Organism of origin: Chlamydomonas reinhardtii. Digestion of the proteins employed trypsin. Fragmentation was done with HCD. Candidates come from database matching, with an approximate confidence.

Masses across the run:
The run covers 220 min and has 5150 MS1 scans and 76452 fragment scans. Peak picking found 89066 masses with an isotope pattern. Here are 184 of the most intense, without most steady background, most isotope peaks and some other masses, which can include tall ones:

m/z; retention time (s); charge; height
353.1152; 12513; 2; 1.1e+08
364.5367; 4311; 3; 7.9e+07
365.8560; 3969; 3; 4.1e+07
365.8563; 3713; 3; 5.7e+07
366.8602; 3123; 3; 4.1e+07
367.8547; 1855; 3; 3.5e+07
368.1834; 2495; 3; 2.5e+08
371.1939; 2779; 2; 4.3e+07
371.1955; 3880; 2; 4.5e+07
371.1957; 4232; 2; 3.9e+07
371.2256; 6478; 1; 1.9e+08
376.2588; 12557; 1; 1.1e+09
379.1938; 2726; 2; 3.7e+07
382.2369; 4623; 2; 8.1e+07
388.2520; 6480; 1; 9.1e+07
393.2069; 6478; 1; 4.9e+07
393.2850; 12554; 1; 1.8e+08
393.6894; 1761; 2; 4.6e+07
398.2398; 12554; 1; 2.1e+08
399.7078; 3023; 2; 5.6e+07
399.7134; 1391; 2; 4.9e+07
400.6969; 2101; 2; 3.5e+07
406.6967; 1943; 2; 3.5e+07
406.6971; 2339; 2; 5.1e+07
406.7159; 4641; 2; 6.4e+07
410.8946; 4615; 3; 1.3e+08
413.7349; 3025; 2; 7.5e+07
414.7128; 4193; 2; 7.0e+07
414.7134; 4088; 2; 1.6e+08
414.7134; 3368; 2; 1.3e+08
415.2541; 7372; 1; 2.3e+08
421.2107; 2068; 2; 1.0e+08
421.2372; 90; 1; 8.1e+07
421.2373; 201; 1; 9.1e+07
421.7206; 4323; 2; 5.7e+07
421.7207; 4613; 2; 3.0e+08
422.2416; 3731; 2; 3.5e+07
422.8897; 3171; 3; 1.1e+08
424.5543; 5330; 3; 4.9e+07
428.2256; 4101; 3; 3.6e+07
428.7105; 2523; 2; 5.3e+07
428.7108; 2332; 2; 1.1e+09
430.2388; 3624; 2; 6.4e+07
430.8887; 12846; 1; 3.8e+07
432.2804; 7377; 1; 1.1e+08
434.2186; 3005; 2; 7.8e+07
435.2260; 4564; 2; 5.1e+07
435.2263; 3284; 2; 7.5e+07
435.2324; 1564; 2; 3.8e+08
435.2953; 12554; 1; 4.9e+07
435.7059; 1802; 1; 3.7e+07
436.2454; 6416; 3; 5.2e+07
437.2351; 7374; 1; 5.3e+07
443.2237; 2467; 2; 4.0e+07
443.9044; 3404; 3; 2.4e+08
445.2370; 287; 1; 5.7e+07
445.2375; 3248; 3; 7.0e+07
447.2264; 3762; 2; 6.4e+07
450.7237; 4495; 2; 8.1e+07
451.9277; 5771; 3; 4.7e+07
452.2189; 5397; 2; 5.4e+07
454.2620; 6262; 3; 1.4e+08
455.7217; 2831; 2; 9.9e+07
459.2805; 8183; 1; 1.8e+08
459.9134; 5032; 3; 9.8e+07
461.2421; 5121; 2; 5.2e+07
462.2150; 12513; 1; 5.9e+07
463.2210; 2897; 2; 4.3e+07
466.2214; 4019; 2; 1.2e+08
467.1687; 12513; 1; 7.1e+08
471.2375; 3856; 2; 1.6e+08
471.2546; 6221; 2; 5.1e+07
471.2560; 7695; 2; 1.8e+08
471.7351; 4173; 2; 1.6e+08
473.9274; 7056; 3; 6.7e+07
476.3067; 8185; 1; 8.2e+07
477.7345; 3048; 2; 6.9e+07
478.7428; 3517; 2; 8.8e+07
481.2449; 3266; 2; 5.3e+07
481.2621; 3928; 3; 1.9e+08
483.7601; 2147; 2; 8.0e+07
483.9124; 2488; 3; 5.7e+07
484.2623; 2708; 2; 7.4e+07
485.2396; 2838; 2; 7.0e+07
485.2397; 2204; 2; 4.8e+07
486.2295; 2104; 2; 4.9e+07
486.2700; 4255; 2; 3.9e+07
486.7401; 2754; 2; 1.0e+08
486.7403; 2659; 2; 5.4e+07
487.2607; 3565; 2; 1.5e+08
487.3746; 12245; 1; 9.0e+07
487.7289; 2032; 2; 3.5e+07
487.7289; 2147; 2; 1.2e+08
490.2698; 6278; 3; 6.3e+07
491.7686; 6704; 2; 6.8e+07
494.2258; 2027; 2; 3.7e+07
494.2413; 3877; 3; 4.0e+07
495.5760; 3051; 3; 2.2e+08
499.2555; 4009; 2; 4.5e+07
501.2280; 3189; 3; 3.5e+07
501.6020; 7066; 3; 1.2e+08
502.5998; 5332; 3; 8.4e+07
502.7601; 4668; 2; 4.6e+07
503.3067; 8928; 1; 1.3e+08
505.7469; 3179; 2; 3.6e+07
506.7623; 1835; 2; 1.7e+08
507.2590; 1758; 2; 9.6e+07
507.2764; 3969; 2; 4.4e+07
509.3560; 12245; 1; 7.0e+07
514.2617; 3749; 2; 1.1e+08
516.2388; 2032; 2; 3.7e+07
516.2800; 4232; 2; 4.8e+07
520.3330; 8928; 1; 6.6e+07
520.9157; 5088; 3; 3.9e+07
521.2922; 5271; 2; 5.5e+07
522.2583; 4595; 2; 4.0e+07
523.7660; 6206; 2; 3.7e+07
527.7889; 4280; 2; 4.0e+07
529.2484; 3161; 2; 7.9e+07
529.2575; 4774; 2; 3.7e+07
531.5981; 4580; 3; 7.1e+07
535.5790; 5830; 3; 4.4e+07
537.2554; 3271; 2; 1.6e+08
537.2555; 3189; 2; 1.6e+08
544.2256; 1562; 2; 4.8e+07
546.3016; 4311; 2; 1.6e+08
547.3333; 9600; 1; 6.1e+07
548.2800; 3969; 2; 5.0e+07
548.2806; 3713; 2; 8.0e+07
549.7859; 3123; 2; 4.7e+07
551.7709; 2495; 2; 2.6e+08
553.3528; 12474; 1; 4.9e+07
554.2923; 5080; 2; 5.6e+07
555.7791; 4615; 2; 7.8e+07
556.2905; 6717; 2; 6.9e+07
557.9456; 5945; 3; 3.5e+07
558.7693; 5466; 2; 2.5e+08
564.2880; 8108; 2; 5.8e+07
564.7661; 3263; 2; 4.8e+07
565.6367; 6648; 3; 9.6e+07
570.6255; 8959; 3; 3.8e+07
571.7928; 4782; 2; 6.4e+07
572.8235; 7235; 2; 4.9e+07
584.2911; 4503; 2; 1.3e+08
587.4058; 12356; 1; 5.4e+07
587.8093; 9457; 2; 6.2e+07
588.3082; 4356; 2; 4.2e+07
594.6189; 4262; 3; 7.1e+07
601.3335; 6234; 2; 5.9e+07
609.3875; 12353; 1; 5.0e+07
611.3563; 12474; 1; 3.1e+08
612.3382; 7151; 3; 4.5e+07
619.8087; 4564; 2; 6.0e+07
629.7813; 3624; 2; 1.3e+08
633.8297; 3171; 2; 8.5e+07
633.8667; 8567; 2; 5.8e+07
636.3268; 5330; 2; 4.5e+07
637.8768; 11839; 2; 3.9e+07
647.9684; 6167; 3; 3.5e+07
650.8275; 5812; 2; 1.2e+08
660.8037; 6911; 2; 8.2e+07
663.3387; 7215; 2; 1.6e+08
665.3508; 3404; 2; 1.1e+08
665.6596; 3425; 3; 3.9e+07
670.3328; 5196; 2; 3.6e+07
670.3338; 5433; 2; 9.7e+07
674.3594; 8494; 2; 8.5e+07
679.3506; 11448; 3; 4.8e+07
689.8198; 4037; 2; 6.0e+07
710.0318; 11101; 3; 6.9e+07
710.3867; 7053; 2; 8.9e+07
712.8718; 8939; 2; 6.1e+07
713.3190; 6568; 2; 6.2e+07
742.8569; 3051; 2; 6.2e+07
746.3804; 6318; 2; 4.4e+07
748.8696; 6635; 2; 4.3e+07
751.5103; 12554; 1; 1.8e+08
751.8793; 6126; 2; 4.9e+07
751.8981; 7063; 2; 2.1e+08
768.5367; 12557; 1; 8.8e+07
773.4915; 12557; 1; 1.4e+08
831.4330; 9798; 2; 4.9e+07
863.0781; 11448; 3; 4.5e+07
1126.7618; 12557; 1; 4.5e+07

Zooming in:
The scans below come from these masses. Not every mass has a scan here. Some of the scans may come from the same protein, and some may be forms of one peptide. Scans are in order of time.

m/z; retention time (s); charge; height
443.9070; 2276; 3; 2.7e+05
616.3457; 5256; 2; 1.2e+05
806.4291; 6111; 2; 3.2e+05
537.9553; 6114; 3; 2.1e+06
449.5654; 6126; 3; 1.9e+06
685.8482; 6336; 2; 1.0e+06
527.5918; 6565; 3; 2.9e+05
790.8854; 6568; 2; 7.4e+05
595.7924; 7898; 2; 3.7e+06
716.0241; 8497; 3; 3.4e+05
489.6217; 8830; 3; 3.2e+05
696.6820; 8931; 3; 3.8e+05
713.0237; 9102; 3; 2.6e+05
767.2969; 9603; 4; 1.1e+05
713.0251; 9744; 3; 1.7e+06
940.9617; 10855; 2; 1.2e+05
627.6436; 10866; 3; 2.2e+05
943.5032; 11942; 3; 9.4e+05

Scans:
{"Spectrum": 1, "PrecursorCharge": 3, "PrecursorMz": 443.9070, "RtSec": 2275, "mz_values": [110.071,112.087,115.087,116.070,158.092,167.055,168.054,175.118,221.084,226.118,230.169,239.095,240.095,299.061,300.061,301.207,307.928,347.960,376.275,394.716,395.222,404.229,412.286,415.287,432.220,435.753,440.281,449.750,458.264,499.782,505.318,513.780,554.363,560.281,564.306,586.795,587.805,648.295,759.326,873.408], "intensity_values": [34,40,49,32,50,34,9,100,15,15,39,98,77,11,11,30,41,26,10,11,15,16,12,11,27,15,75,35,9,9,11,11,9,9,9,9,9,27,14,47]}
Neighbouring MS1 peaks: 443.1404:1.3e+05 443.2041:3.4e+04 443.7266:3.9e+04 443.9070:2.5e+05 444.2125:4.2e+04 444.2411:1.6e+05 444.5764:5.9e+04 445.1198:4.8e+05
Sequence: [TMT6plex]-ARPQSEQER - very high, 99%
Source protein: Calponin-homology (CH) domain-containing protein (CHLRE_17g704300v5, A0A2K3CP55)
Fragment matches:
R-NH3 immonium 112.087
y1-NH3 158.092
y1 175.118
tag ion 230.169
b1 301.207
y3 432.220
b2-NH3 440.281
b6²⁺ 449.750
b7²⁺ 513.780
b3 554.363
y5 648.295
y6-NH3 759.326
y7 873.408

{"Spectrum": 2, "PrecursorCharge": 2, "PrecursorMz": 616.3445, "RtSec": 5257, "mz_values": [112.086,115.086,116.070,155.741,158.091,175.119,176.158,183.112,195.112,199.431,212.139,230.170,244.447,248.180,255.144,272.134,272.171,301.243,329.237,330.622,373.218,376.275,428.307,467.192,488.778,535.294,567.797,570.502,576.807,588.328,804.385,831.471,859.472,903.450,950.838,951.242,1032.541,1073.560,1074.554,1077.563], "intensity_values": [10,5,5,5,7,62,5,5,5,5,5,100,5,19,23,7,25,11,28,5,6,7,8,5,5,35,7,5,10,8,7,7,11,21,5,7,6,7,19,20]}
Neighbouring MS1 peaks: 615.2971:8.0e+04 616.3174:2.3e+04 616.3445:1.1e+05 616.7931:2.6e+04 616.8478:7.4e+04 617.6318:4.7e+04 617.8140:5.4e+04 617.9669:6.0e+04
Sequence: [TMT6plex]-VVTGSGETPR - very high, 98%
Source protein: Calponin-homology (CH) domain-containing protein (CHLRE_17g704300v5, A0A2K3CP55)
Fragment matches:
R-NH3 immonium 112.086
y1-NH3 158.091
y1 175.119
tag ion 230.170
y2-NH3 255.144
y2 272.171
a1 301.243
b1 329.237
y3 373.218
b2 428.307
y8 804.385
a7 831.471
b7 859.472
y9 903.450

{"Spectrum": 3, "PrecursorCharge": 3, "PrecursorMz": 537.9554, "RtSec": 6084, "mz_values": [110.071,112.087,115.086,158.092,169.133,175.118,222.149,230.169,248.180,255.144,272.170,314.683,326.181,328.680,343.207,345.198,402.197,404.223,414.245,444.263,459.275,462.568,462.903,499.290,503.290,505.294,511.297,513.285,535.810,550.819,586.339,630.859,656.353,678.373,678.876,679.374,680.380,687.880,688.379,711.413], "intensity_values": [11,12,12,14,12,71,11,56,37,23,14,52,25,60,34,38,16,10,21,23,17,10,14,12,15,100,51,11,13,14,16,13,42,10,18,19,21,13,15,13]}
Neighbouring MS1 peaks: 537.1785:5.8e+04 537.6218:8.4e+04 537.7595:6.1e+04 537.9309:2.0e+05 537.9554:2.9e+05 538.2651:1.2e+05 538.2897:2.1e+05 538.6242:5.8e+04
Sequence: [TMT6plex]-VDS[Phospho]TK[TMT6plex]EAAPR - high, 85%; alternatively [TMT6plex]-VDST[Phospho]K[TMT6plex]EAAPR - very low, 10%
Source protein: Calponin-homology (CH) domain-containing protein (CHLRE_17g704300v5, A0A2K3CP55)
Fragment matches, assuming the first:
R-NH3 immonium 112.087
y1-NH3 158.092
y1 175.118
tag ion 230.169
y2-NH3 255.144
y2 272.170
y3-NH3 326.181
y3 343.207
y4 414.245
b2 444.263
precursor-H3PO4³⁺ 505.294
b3-H3PO4 513.285
y8-H3PO4²⁺ 535.810
b6-H3PO4²⁺ 550.819
b7-H3PO4²⁺ 586.339

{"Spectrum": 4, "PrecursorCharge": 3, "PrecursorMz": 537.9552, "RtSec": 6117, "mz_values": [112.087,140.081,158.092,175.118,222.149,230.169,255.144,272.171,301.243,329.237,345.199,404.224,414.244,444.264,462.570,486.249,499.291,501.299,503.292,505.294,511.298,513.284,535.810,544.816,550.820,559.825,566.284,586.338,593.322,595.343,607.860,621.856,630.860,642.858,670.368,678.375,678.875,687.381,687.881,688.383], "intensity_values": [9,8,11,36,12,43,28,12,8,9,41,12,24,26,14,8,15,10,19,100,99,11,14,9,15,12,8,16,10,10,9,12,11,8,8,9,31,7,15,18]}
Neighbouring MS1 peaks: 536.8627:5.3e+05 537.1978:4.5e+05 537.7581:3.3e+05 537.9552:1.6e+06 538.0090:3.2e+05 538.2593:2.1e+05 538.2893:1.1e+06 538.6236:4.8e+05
The same precursor as scan 3. The peaks in common include scan 3's b2, y1, y2 and y4.
Sequence: [TMT6plex]-VDS[Phospho]TK[TMT6plex]EAAPR - very high, 98%
Source protein: Calponin-homology (CH) domain-containing protein (CHLRE_17g704300v5, A0A2K3CP55)
Fragment matches:
R-NH3 immonium 112.087
y1-NH3 158.092
y1 175.118
tag ion 230.169
y2-NH3 255.144
y2 272.171
a1 301.243
b1 329.237
y4 414.244
b2 444.264
y7²⁺ 501.299
precursor-H3PO4³⁺ 505.294
b3-H3PO4 513.284
y8-H3PO4²⁺ 535.810
b6-H3PO4²⁺ 550.820
b7-H3PO4²⁺ 586.338
y9-H3PO4²⁺ 593.322
b8-H3PO4²⁺ 621.856

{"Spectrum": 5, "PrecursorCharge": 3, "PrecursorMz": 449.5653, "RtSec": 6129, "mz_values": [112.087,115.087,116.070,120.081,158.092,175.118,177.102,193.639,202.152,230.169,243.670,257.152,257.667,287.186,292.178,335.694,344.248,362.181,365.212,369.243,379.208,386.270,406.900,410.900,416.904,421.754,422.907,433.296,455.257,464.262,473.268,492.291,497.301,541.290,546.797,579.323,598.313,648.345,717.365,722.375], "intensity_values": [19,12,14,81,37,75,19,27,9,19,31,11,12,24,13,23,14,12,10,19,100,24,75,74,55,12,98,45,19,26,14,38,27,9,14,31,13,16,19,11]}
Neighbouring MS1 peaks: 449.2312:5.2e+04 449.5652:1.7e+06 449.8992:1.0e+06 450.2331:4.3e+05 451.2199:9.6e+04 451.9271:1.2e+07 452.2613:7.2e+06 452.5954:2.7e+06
Sequence: [TMT6plex]-RQS[Phospho]SSLGFR - low, 50%; alternatively [TMT6plex]-RQSS[Phospho]SLGFR - low, 50%
Source protein: Calponin-homology (CH) domain-containing protein (CHLRE_17g704300v5, A0A2K3CP55)
Fragment matches, assuming the first:
R-NH3 immonium 112.087
F immonium 120.081
y1-NH3 158.092
y1 175.118
b1²⁺ 193.639
tag ion 230.169
b2²⁺ 257.667
b3-H3PO4²⁺ 292.178
b4-H3PO4²⁺ 335.694
y3-NH3 362.181
y3 379.208
b1 386.270
precursor-H3PO4³⁺ 416.904
b7-H3PO4²⁺ 464.262
y4 492.291
b2-NH3 497.301
y5 579.323
y6-H2O 648.345

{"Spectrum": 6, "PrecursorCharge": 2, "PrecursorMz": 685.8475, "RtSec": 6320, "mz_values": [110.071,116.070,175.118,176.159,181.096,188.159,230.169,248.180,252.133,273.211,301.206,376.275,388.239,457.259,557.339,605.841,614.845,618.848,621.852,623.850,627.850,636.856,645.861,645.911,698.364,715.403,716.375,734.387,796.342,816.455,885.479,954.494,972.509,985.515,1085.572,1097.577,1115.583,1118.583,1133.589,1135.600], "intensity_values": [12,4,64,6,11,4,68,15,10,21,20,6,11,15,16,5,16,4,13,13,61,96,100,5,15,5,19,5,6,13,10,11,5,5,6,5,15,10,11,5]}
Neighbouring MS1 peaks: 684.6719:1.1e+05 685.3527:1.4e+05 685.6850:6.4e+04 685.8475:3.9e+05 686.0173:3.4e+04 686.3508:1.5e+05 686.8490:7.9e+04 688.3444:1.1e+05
Sequence: [TMT6plex]-ASS[Phospho]TGTPTAIR - very high, 98%
Source protein: Uncharacterized protein (CHLRE_07g325717v5, A0A2K3DJD9)
Fragment matches:
y1 175.118
tag ion 230.169
a1 273.211
b1 301.206
b2 388.239
b3-H3PO4 457.259
y5 557.339
precursor-H3PO4²⁺ 636.856
y7 715.403
b6-H3PO4 716.375
b6-H2O 796.342
y8 816.455
y9-H3PO4 885.479
y10-H3PO4 972.509
b9-H3PO4 985.515

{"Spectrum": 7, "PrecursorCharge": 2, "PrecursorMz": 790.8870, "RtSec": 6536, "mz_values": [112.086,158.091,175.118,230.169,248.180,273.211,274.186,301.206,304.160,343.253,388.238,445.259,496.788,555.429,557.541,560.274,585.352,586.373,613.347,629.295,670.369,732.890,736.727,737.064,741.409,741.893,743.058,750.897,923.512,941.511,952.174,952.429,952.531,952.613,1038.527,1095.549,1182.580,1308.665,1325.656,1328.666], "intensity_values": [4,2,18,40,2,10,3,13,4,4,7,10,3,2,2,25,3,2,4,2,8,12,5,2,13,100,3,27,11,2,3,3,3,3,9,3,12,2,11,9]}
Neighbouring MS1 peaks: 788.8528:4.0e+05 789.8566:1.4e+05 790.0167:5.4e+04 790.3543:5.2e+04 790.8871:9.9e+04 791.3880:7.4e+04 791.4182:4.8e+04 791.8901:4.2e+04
Sequence: [TMT6plex]-ASGPAGAIS[Phospho]PSGGSR - high, 95%
Source protein: Uncharacterized protein (CHLRE_07g325717v5, A0A2K3DJD9)
Fragment matches:
R-NH3 immonium 112.086
y1-NH3 158.091
y1 175.118
tag ion 230.169
a1 273.211
b1 301.206
b2 388.238
b3 445.259
y6 560.274
a5 585.352
b5 613.347
y7-H3PO4 629.295
b6 670.369
b7 741.409
precursor-H3PO4²⁺ 741.893
b9-H3PO4 923.512
y12-H3PO4 1038.527
y13-H3PO4 1095.549
y14-H3PO4 1182.580
b14-H3PO4 1308.665

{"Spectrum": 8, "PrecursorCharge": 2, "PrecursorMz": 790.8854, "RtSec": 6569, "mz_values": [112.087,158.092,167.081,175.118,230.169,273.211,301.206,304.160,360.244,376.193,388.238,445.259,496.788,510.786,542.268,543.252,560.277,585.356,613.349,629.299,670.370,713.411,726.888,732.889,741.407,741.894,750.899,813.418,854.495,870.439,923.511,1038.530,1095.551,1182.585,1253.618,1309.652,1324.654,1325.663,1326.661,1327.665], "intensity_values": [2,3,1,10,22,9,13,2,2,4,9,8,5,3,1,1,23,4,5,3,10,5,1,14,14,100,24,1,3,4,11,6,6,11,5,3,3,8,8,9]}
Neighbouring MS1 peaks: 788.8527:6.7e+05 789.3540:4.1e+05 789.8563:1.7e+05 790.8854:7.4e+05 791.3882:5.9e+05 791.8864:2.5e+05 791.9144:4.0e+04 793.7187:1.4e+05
Same precursor as scan 7. The peaks in common include scan 7's b1, b2, b3, b5, b6, b7, y1 and y6.
Sequence: [TMT6plex]-ASGPAGAIS[Phospho]PSGGSR - very high, 99%
Source protein: Uncharacterized protein (CHLRE_07g325717v5, A0A2K3DJD9)
Fragment matches:
R-NH3 immonium 112.087
y1-NH3 158.092
y1 175.118
tag ion 230.169
a1 273.211
b1 301.206
a2 360.244
y4 376.193
b2 388.238
b3 445.259
y6-H2O 542.268
y6-NH3 543.252
y6 560.277
a5 585.356
b5 613.349
y7-H3PO4 629.299
b6 670.370
a7 713.411
b7 741.407
precursor-H3PO4²⁺ 741.894
y9-H3PO4 813.418
b8 854.495
y10-H3PO4 870.439
b9-H3PO4 923.511
y12-H3PO4 1038.530
y13-H3PO4 1095.551
y14-H3PO4 1182.585

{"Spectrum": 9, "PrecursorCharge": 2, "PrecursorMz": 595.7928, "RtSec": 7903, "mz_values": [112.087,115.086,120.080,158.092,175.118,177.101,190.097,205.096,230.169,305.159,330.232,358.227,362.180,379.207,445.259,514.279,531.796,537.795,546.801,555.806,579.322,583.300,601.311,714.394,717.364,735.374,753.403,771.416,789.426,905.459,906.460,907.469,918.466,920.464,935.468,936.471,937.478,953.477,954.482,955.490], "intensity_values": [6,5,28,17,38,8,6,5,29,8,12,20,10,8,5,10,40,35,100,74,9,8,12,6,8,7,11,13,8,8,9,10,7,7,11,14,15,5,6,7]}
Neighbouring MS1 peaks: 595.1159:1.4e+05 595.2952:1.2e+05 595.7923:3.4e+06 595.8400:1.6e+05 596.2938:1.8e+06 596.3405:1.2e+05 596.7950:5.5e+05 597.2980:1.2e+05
Sequence: [TMT6plex]-QSS[Phospho]SLGFR - high, 90%; alternatively [TMT6plex]-QSSS[Phospho]LGFR - very low, 5%
Source protein: Calponin-homology (CH) domain-containing protein (CHLRE_17g704300v5, A0A2K3CP55)
Fragment matches, assuming the first:
R-NH3 immonium 112.087
F immonium 120.080
y1-NH3 158.092
y1 175.118
int(GF-CO) 177.101
int(GF) 205.096
tag ion 230.169
y2-NH3 305.159
a1 330.232
b1 358.227
y3-NH3 362.180
y3 379.207
b2 445.259
b3-H3PO4 514.279
precursor-H3PO4²⁺ 546.801
y5 579.322
b4-H3PO4 601.311
b5-H3PO4 714.394
y7-H3PO4 735.374
b6-H3PO4 771.416

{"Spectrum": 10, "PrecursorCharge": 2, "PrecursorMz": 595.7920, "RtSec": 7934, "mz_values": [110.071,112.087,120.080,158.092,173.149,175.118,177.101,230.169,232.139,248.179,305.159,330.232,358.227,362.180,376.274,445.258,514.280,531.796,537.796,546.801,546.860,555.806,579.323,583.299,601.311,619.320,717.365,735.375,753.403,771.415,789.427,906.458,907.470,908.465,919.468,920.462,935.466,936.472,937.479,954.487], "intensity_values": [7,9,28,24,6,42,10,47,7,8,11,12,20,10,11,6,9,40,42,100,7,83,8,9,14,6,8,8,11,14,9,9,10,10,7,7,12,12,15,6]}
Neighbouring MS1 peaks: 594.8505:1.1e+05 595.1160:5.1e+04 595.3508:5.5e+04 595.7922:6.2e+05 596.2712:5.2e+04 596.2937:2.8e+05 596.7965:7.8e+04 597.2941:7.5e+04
Same precursor as scan 9. Shared peaks include that scan's b1, b2, y1 and y5.
Sequence: [TMT6plex]-QSS[Phospho]SLGFR - high, 90%; alternatively [TMT6plex]-QSSS[Phospho]LGFR - very low, 5%
Source protein: Calponin-homology (CH) domain-containing protein (CHLRE_17g704300v5, A0A2K3CP55)
Fragment matches, assuming the first:
R-NH3 immonium 112.087
F immonium 120.080
y1-NH3 158.092
y1 175.118
tag ion 230.169
y2-NH3 305.159
a1 330.232
b1 358.227
y3-NH3 362.180
b2 445.258
b3-H3PO4 514.280
precursor-H3PO4²⁺ 546.801
y5 579.323
b4-H3PO4 601.311
y7-H3PO4 735.375
b6-H3PO4 771.415

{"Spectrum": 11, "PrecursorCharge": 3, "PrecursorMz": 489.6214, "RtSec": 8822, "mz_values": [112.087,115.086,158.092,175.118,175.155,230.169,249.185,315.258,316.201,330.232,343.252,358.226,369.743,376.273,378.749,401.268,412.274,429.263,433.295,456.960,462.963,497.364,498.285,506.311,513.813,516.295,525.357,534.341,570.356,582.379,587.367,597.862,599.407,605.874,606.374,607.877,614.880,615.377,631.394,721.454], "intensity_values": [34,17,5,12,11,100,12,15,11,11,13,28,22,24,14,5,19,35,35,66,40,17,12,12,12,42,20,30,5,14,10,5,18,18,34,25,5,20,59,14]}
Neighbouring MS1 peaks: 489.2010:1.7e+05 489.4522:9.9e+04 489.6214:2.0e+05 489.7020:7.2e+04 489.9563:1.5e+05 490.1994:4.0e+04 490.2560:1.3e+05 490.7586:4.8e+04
Sequence: [TMT6plex]-LS[Phospho]LGRPTGK[TMT6plex] - very high, 99%
Source protein: Calponin-homology (CH) domain-containing protein (CHLRE_17g704300v5, A0A2K3CP55)
Fragment matches:
R-NH3 immonium 112.087
tag ion 230.169
a1 315.258
y4²⁺ 316.201
b1 343.252
b5-H3PO4²⁺ 369.743
y1 376.273
b2-H3PO4 412.274
y2 433.295
precursor-H3PO4³⁺ 456.960
y8-H3PO4²⁺ 513.813
b3-H3PO4 525.357
y3 534.341
b4-H3PO4 582.379
y4 631.394

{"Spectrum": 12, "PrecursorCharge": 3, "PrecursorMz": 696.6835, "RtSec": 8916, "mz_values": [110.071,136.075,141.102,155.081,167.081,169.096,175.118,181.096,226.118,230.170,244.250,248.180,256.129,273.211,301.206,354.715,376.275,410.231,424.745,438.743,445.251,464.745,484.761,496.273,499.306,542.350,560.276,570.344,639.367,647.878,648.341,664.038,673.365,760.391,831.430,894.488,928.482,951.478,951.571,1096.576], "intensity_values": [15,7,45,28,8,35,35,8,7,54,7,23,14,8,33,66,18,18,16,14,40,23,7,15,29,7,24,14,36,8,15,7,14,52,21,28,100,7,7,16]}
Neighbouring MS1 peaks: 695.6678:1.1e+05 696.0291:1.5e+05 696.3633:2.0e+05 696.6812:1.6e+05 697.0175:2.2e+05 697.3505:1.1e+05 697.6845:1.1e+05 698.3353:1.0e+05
Sequence: [TMT6plex]-APTAS[Phospho]PTGPAPASLDAAQR - very high, 98%
Source protein: Uncharacterized protein (CHLRE_12g493900v5, A8JDP7)
Fragment matches:
int(PA-CO) 141.102
int(GP) 155.081
int(PA) 169.096
y1 175.118
int(GPA) 226.118
tag ion 230.170
int(PTG) 256.129
a1 273.211
b1 301.206
y4 445.251
y9²⁺ 464.745
b3 499.306
a4 542.350
y5 560.276
b4 570.344
b5-H3PO4 639.367
y6 673.365
y7 760.391
y8 831.430
b8-H3PO4 894.488
y9 928.482
y11 1096.576

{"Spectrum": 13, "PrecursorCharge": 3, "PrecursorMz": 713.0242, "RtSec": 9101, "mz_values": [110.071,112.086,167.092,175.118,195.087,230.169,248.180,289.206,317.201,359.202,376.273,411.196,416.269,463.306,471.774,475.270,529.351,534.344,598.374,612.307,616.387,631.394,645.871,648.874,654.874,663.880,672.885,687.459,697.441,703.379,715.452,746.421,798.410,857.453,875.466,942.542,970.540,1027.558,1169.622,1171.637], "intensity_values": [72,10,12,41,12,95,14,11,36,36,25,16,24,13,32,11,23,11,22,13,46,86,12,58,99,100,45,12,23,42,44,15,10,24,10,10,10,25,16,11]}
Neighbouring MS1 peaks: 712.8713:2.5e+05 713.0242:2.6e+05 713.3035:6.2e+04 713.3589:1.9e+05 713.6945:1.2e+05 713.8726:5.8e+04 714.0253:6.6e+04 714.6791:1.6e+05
Sequence: [TMT6plex]-STGLDAT[Phospho]LGHEDPASK[TMT6plex] - very high, 99%
Source protein: Calponin-homology (CH) domain-containing protein (CHLRE_17g704300v5, A0A2K3CP55)
Fragment matches:
H immonium 110.071
tag ion 230.169
a1 289.206
b1 317.201
y1 376.273
y2 463.306
b3 475.270
y3 534.344
y4 631.394
b5 703.379
y5 746.421
b7-H3PO4 857.453
y6 875.466
b8-H3PO4 970.540
b9-H3PO4 1027.558

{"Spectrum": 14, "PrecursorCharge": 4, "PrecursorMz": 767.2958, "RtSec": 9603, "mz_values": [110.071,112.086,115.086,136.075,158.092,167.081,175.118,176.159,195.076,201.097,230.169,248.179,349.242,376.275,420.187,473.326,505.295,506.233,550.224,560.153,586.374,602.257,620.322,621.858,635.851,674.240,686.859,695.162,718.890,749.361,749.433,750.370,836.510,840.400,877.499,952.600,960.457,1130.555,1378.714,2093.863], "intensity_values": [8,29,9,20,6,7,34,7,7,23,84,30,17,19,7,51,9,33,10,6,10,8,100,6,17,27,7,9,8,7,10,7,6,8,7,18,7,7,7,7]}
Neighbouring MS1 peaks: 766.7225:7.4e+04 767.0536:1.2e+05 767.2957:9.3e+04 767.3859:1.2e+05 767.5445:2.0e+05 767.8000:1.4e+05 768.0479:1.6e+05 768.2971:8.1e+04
Sequence: no reliable match

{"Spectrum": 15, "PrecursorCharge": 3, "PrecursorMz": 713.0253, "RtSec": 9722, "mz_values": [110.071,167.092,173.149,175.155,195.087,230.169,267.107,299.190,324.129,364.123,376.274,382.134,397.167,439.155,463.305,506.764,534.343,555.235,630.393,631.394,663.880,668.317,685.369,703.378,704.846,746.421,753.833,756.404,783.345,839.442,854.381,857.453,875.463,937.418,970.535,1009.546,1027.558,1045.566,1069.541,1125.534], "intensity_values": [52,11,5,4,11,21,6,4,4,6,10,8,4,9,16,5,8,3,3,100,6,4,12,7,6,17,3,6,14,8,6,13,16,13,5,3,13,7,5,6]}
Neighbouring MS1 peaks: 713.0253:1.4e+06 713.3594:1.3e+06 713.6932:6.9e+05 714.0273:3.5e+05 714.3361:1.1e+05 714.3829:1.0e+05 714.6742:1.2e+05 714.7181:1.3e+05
The same precursor as scan 13, but 10 min later. A modification may sit on another residue here, which would move the fragments between the two sites. Shared peaks include scan 13's y1, y2, y3, y4, y5 and y6.
Sequence: [TMT6plex]-S[Phospho]TGLDATLGHEDPASK[TMT6plex] - very high, 98%
Source protein: Calponin-homology (CH) domain-containing protein (CHLRE_17g704300v5, A0A2K3CP55)
Fragment matches:
H immonium 110.071
int(GH-CO) 167.092
int(GH) 195.087
tag ion 230.169
int(HE) 267.107
int(GHE) 324.129
int(HED-H2O) 364.123
y1 376.274
int(HED) 382.134
b1 397.167
int(GHED) 439.155
y2 463.305
y7²⁺ 506.764
y3 534.343
b3 555.235
y4 631.394
b4 668.317
b5-H3PO4 685.369
b12-H3PO4²⁺ 704.846
y5 746.421
b12²⁺ 753.833
b6-H3PO4 756.404
b5 783.345
b6 854.381
b7-H3PO4 857.453
y6 875.463
b7-H2O 937.418
b8-H3PO4 970.535
b9-H3PO4 1027.558
y8 1069.541
b9 1125.534

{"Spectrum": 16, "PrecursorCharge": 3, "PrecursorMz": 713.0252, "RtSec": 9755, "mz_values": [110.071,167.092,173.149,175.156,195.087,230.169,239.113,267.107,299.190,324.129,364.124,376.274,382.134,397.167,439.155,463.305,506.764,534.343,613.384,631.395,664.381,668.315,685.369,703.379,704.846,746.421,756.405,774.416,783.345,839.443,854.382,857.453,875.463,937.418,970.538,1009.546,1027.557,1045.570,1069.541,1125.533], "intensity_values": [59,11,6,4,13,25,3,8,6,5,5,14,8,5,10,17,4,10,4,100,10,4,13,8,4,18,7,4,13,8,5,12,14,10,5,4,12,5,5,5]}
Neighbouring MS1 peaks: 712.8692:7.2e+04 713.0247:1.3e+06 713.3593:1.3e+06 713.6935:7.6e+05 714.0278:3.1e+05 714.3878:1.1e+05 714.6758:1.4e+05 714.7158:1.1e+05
The same precursor as scan 15. The peaks in common include scan 15's y1, y2, y3, y4, y5, y6, y7²⁺ and y8.
Sequence: [TMT6plex]-S[Phospho]TGLDATLGHEDPASK[TMT6plex] - very high, 98%
Source protein: Calponin-homology (CH) domain-containing protein (CHLRE_17g704300v5, A0A2K3CP55)
Fragment matches:
H immonium 110.071
int(GH-CO) 167.092
int(GH) 195.087
tag ion 230.169
int(HE-CO) 239.113
int(HE) 267.107
int(GHE) 324.129
int(HED-H2O) 364.124
y1 376.274
int(HED) 382.134
b1 397.167
int(GHED) 439.155
y2 463.305
y7²⁺ 506.764
y3 534.343
y4-H2O 613.384
y4 631.395
b4 668.315
b5-H3PO4 685.369
b12-H3PO4²⁺ 704.846
y5 746.421
b6-H3PO4 756.405
b5 783.345
b6 854.382
b7-H3PO4 857.453
y6 875.463
b7-H2O 937.418
b8-H3PO4 970.538
b9-H3PO4 1027.557
y8 1069.541
b9 1125.533

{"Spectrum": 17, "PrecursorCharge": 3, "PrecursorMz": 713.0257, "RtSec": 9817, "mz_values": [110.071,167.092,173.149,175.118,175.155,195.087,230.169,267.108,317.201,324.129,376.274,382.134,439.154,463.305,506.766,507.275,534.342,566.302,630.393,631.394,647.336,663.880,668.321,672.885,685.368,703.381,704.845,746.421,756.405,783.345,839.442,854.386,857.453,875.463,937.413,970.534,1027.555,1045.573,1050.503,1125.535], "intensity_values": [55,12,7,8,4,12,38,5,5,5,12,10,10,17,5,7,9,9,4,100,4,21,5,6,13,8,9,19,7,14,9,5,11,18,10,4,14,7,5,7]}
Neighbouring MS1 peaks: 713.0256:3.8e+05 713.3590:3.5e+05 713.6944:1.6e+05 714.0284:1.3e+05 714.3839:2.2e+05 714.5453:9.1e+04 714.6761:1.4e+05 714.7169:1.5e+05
Same precursor as scan 15, but 2 min later. A modification may sit on another residue here, which would move the fragments between the two sites. The peaks in common include scan 15's b9, y1, y2, y3, y4, y5, y6 and y7²⁺.
Sequence: [TMT6plex]-ST[Phospho]GLDATLGHEDPASK[TMT6plex] - high, 90%; alternatively [TMT6plex]-S[Phospho]TGLDATLGHEDPASK[TMT6plex] - very low, 10%
Source protein: Calponin-homology (CH) domain-containing protein (CHLRE_17g704300v5, A0A2K3CP55)
Fragment matches, assuming the first:
H immonium 110.071
int(GH-CO) 167.092
int(GH) 195.087
tag ion 230.169
int(HE) 267.108
b1 317.201
int(GHE) 324.129
y1 376.274
int(HED) 382.134
int(GHED) 439.154
y2 463.305
y7²⁺ 506.766
y3 534.342
y4 631.394
b11-H3PO4²⁺ 647.336
b4 668.321
b5-H3PO4 685.368
b12-H3PO4²⁺ 704.845
y5 746.421
b6-H3PO4 756.405
b5 783.345
b6 854.386
b7-H3PO4 857.453
y6 875.463
b7-H2O 937.413
b8-H3PO4 970.534
b9-H3PO4 1027.555
b8-H2O 1050.503
b9 1125.535

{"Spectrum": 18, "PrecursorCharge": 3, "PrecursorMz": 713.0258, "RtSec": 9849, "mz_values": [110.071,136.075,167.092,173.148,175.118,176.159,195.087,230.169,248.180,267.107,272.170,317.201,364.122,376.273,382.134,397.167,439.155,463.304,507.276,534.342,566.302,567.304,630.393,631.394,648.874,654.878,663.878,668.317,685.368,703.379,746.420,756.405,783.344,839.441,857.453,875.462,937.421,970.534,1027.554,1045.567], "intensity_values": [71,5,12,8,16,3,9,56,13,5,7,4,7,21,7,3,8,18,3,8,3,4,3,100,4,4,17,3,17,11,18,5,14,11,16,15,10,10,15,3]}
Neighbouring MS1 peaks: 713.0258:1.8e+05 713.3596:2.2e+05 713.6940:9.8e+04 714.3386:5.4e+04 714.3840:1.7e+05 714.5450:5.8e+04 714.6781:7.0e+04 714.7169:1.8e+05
The same precursor as scan 17. The peaks in common include that scan's b4, b5, y1, y2, y3, y4, y5 and y6.
Sequence: [TMT6plex]-ST[Phospho]GLDATLGHEDPASK[TMT6plex] - moderate, 70%; alternatively [TMT6plex]-S[Phospho]TGLDATLGHEDPASK[TMT6plex] - very low, 25%
Source protein: Calponin-homology (CH) domain-containing protein (CHLRE_17g704300v5, A0A2K3CP55)
Fragment matches, assuming the first:
H immonium 110.071
int(GH-CO) 167.092
int(GH) 195.087
tag ion 230.169
int(HE) 267.107
b1 317.201
int(HED-H2O) 364.122
y1 376.273
int(HED) 382.134
int(GHED) 439.155
y2 463.304
y3 534.342
y4 631.394
b4 668.317
b5-H3PO4 685.368
y5 746.420
b6-H3PO4 756.405
b5 783.344
b7-H3PO4 857.453
y6 875.462
b7-H2O 937.421
b8-H3PO4 970.534
b9-H3PO4 1027.554

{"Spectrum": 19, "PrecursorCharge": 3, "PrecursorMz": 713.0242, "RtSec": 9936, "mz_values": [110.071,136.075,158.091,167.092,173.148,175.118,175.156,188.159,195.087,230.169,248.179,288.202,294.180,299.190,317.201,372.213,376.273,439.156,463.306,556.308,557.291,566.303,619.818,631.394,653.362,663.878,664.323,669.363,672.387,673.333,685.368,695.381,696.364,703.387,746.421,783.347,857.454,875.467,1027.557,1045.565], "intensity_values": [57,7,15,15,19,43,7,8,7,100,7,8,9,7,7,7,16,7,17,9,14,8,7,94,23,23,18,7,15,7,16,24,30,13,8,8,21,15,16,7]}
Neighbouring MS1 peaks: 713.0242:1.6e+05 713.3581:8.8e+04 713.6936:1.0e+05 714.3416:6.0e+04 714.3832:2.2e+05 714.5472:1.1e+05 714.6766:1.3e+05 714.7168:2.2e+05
Same precursor as scan 13, but 14 min later. A modification may sit on another residue here, which would move the fragments between the two sites. Shared peaks include that scan's b1, y1, y2, y4, y5 and y6.
Sequence: [TMT6plex]-ST[Phospho]GLDATLGHEDPASK[TMT6plex] - moderate, 75%; alternatively [TMT6plex]-S[Phospho]TGLDATLGHEDPASK[TMT6plex] - very low, 15%; alternatively [TMT6plex]-STGLDAT[Phospho]LGHEDPASK[TMT6plex] - very low, 10%
Source protein: Calponin-homology (CH) domain-containing protein (CHLRE_17g704300v5, A0A2K3CP55)
Fragment matches, assuming the first:
H immonium 110.071
tag ion 230.169
b1 317.201
y1 376.273
int(GHED) 439.156
y2 463.306
y4 631.394
b5-H3PO4 685.368
y5 746.421
b5 783.347
b7-H3PO4 857.454
y6 875.467
b9-H3PO4 1027.557

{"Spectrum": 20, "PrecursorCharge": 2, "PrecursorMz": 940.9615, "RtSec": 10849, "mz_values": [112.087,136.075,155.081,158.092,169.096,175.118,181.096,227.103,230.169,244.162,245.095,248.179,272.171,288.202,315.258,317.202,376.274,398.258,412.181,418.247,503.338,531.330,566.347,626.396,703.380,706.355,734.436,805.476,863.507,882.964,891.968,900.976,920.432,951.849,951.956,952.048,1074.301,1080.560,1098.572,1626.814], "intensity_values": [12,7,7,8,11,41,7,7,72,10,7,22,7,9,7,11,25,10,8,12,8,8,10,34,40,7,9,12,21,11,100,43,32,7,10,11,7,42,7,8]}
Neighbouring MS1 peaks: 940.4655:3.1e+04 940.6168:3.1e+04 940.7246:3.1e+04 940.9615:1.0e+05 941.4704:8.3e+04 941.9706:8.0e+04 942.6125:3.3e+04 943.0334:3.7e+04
Sequence: [TMT6plex]-STLGDGC[Carbamidomethyl]PAS[Phospho]PLQLR - very high, 99%
Source protein: Uncharacterized protein (CHLRE_07g325717v5, A0A2K3DJD9)
Fragment matches:
R-NH3 immonium 112.087
y1-NH3 158.092
int(PA) 169.096
y1 175.118
tag ion 230.169
y2 288.202
b1 317.202
b2 418.247
a3 503.338
b3 531.330
y5 626.396
b5 703.380
y8-H3PO4 863.507
precursor-H3PO4²⁺ 891.968
b7 920.432
y10-H3PO4 1080.560

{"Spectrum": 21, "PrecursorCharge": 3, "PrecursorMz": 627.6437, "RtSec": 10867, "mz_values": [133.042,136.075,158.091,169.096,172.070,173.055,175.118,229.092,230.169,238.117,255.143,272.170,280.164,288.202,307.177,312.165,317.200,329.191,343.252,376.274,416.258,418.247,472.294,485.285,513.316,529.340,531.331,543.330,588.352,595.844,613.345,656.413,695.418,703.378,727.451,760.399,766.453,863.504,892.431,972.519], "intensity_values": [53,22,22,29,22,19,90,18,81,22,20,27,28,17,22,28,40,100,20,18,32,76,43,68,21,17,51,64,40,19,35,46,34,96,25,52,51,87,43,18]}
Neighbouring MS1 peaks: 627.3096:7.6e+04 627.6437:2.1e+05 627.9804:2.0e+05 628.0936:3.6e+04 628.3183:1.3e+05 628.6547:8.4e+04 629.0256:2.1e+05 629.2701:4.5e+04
The same neutral mass as scan 20, in a different charge state and at about the same time. Recurring here: scan 20's b1, b2, b3, b5, y1 and y2.
Sequence: [TMT6plex]-STLGDGC[Carbamidomethyl]PAS[Phospho]PLQLR - very high, 99%
Source protein: Uncharacterized protein (CHLRE_07g325717v5, A0A2K3DJD9)
Fragment matches:
C(cam) immonium 133.042
y1-NH3 158.091
int(PA) 169.096
int(GD) 173.055
y1 175.118
tag ion 230.169
y2 288.202
b1 317.200
y3 416.258
b2 418.247
b3-H2O 513.316
y4 529.340
b3 531.331
b4 588.352
y6-H3PO4 695.418
b5 703.378
b6 760.399
y7-H3PO4 766.453
y8-H3PO4 863.504

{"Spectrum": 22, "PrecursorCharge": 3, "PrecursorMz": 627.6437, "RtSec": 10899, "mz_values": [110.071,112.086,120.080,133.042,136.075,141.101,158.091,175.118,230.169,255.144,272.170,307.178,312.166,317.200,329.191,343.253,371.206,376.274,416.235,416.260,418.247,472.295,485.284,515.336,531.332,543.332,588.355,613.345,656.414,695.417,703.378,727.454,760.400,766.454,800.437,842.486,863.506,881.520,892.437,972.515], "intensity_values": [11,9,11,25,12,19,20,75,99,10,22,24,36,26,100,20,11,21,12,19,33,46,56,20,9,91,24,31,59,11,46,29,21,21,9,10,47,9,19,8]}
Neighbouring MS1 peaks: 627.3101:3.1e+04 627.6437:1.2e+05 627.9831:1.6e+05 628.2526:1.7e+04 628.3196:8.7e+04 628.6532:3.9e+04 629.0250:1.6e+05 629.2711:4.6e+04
The same precursor as scan 21. Recurring here: scan 21's b1, b2, b3, b4, b5, b6, y1 and y3.
Sequence: [TMT6plex]-STLGDGC[Carbamidomethyl]PAS[Phospho]PLQLR - very high, 99%
Source protein: Uncharacterized protein (CHLRE_07g325717v5, A0A2K3DJD9)
Fragment matches:
R-NH3 immonium 112.086
C(cam) immonium 133.042
y1-NH3 158.091
y1 175.118
tag ion 230.169
b1 317.200
y3 416.260
b2 418.247
b3 531.332
b4 588.355
y6-H3PO4 695.417
b5 703.378
b6 760.400
y7-H3PO4 766.454
y8-H3PO4 863.506

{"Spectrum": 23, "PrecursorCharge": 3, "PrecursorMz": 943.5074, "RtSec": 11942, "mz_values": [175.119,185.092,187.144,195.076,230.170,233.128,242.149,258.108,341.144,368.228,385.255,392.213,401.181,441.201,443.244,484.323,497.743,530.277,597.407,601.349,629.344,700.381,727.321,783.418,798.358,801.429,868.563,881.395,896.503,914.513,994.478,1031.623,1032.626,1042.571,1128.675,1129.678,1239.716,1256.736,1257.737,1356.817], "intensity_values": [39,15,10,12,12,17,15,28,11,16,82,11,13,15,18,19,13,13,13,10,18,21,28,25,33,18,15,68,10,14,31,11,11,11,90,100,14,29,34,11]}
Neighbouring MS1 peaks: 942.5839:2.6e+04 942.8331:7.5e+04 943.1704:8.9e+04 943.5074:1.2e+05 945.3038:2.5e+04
Sequence: [TMT6plex]-SGS[Phospho]SVATIQETTVQPYGTLLVPLR isolated at M+2 - moderate, 65%; alternatively [TMT6plex]-SGSS[Phospho]VATIQETTVQPYGTLLVPLR isolated at M+2 - very low, 20%; alternatively [TMT6plex]-S[Phospho]GSSVATIQETTVQPYGTLLVPLR isolated at M+2 - very low, 15%
Source protein: Calponin-homology (CH) domain-containing protein (CHLRE_17g704300v5, A0A2K3CP55)
Fragment matches, assuming the first:
y1 175.119
tag ion 230.170
int(IQ) 242.149
int(QE) 258.108
y3-NH3 368.228
y3 385.255
b3-H3PO4 443.244
y4 484.323
b4-H3PO4 530.277
y5 597.407
b5-H3PO4 629.344
b6-H3PO4 700.381
b5 727.321
b6 798.358
b7-H3PO4 801.429
y8 868.563
b7-H2O 881.395
b8-H3PO4 914.513
b8-H2O 994.478
y9 1031.623
y9 isotope 1032.626
b9-H3PO4 1042.571
y10 1128.675
y10 isotope 1129.678
y11-NH3 1239.716
y11 1256.736
y11 isotope 1257.737

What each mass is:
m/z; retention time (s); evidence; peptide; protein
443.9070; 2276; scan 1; [TMT6plex]-ARPQSEQER; Calponin-homology (CH) domain-containing protein (A0A2K3CP55)
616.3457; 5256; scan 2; [TMT6plex]-VVTGSGETPR; Calponin-homology (CH) domain-containing protein (A0A2K3CP55)
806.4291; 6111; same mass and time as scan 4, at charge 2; [TMT6plex]-VDS[Phospho]TK[TMT6plex]EAAPR; Calponin-homology (CH) domain-containing protein (A0A2K3CP55)
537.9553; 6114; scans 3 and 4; [TMT6plex]-VDS[Phospho]TK[TMT6plex]EAAPR; Calponin-homology (CH) domain-containing protein (A0A2K3CP55)
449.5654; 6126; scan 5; [TMT6plex]-RQS[Phospho]SSLGFR (site uncertain); Calponin-homology (CH) domain-containing protein (A0A2K3CP55)
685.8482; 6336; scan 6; [TMT6plex]-ASS[Phospho]TGTPTAIR; Uncharacterized protein (A0A2K3DJD9)
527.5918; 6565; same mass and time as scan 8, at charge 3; [TMT6plex]-ASGPAGAIS[Phospho]PSGGSR; Uncharacterized protein (A0A2K3DJD9)
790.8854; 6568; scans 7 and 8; [TMT6plex]-ASGPAGAIS[Phospho]PSGGSR; Uncharacterized protein (A0A2K3DJD9)
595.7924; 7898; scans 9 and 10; [TMT6plex]-QSS[Phospho]SLGFR (site uncertain); Calponin-homology (CH) domain-containing protein (A0A2K3CP55)
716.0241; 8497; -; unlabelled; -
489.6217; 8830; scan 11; [TMT6plex]-LS[Phospho]LGRPTGK[TMT6plex]; Calponin-homology (CH) domain-containing protein (A0A2K3CP55)
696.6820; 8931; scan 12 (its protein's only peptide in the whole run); [TMT6plex]-APTAS[Phospho]PTGPAPASLDAAQR; Uncharacterized protein (A8JDP7) (rests on one peptide)
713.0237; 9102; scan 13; [TMT6plex]-STGLDAT[Phospho]LGHEDPASK[TMT6plex]; Calponin-homology (CH) domain-containing protein (A0A2K3CP55)
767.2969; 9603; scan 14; unlabelled; -
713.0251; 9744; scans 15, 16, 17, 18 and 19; [TMT6plex]-S[Phospho]TGLDATLGHEDPASK[TMT6plex]; Calponin-homology (CH) domain-containing protein (A0A2K3CP55)
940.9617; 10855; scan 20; [TMT6plex]-STLGDGC[Carbamidomethyl]PAS[Phospho]PLQLR; Uncharacterized protein (A0A2K3DJD9)
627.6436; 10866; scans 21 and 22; [TMT6plex]-STLGDGC[Carbamidomethyl]PAS[Phospho]PLQLR; Uncharacterized protein (A0A2K3DJD9)
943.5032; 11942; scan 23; [TMT6plex]-SGS[Phospho]SVATIQETTVQPYGTLLVPLR isolated at M+2 (site uncertain); Calponin-homology (CH) domain-containing protein (A0A2K3CP55)

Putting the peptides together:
- Scans 1, 2, 3, 4, 5, 9, 10, 11, 13, 15, 16, 17, 18, 19 and 23: 8 peptides of Calponin-homology (CH) domain-containing protein (CHLRE_17g704300v5, A0A2K3CP55). These scans cover residues 608-617, 635-643, 1052-1060, 1115-1124, 1859-1874, 2591-2614 and 2896-2904 of its 2939 residues.
- Scans 6, 7, 8, 20, 21 and 22: 3 peptides of Uncharacterized protein (CHLRE_07g325717v5, A0A2K3DJD9). These scans cover residues 31-41, 141-155 and 737-751 of its 914 residues.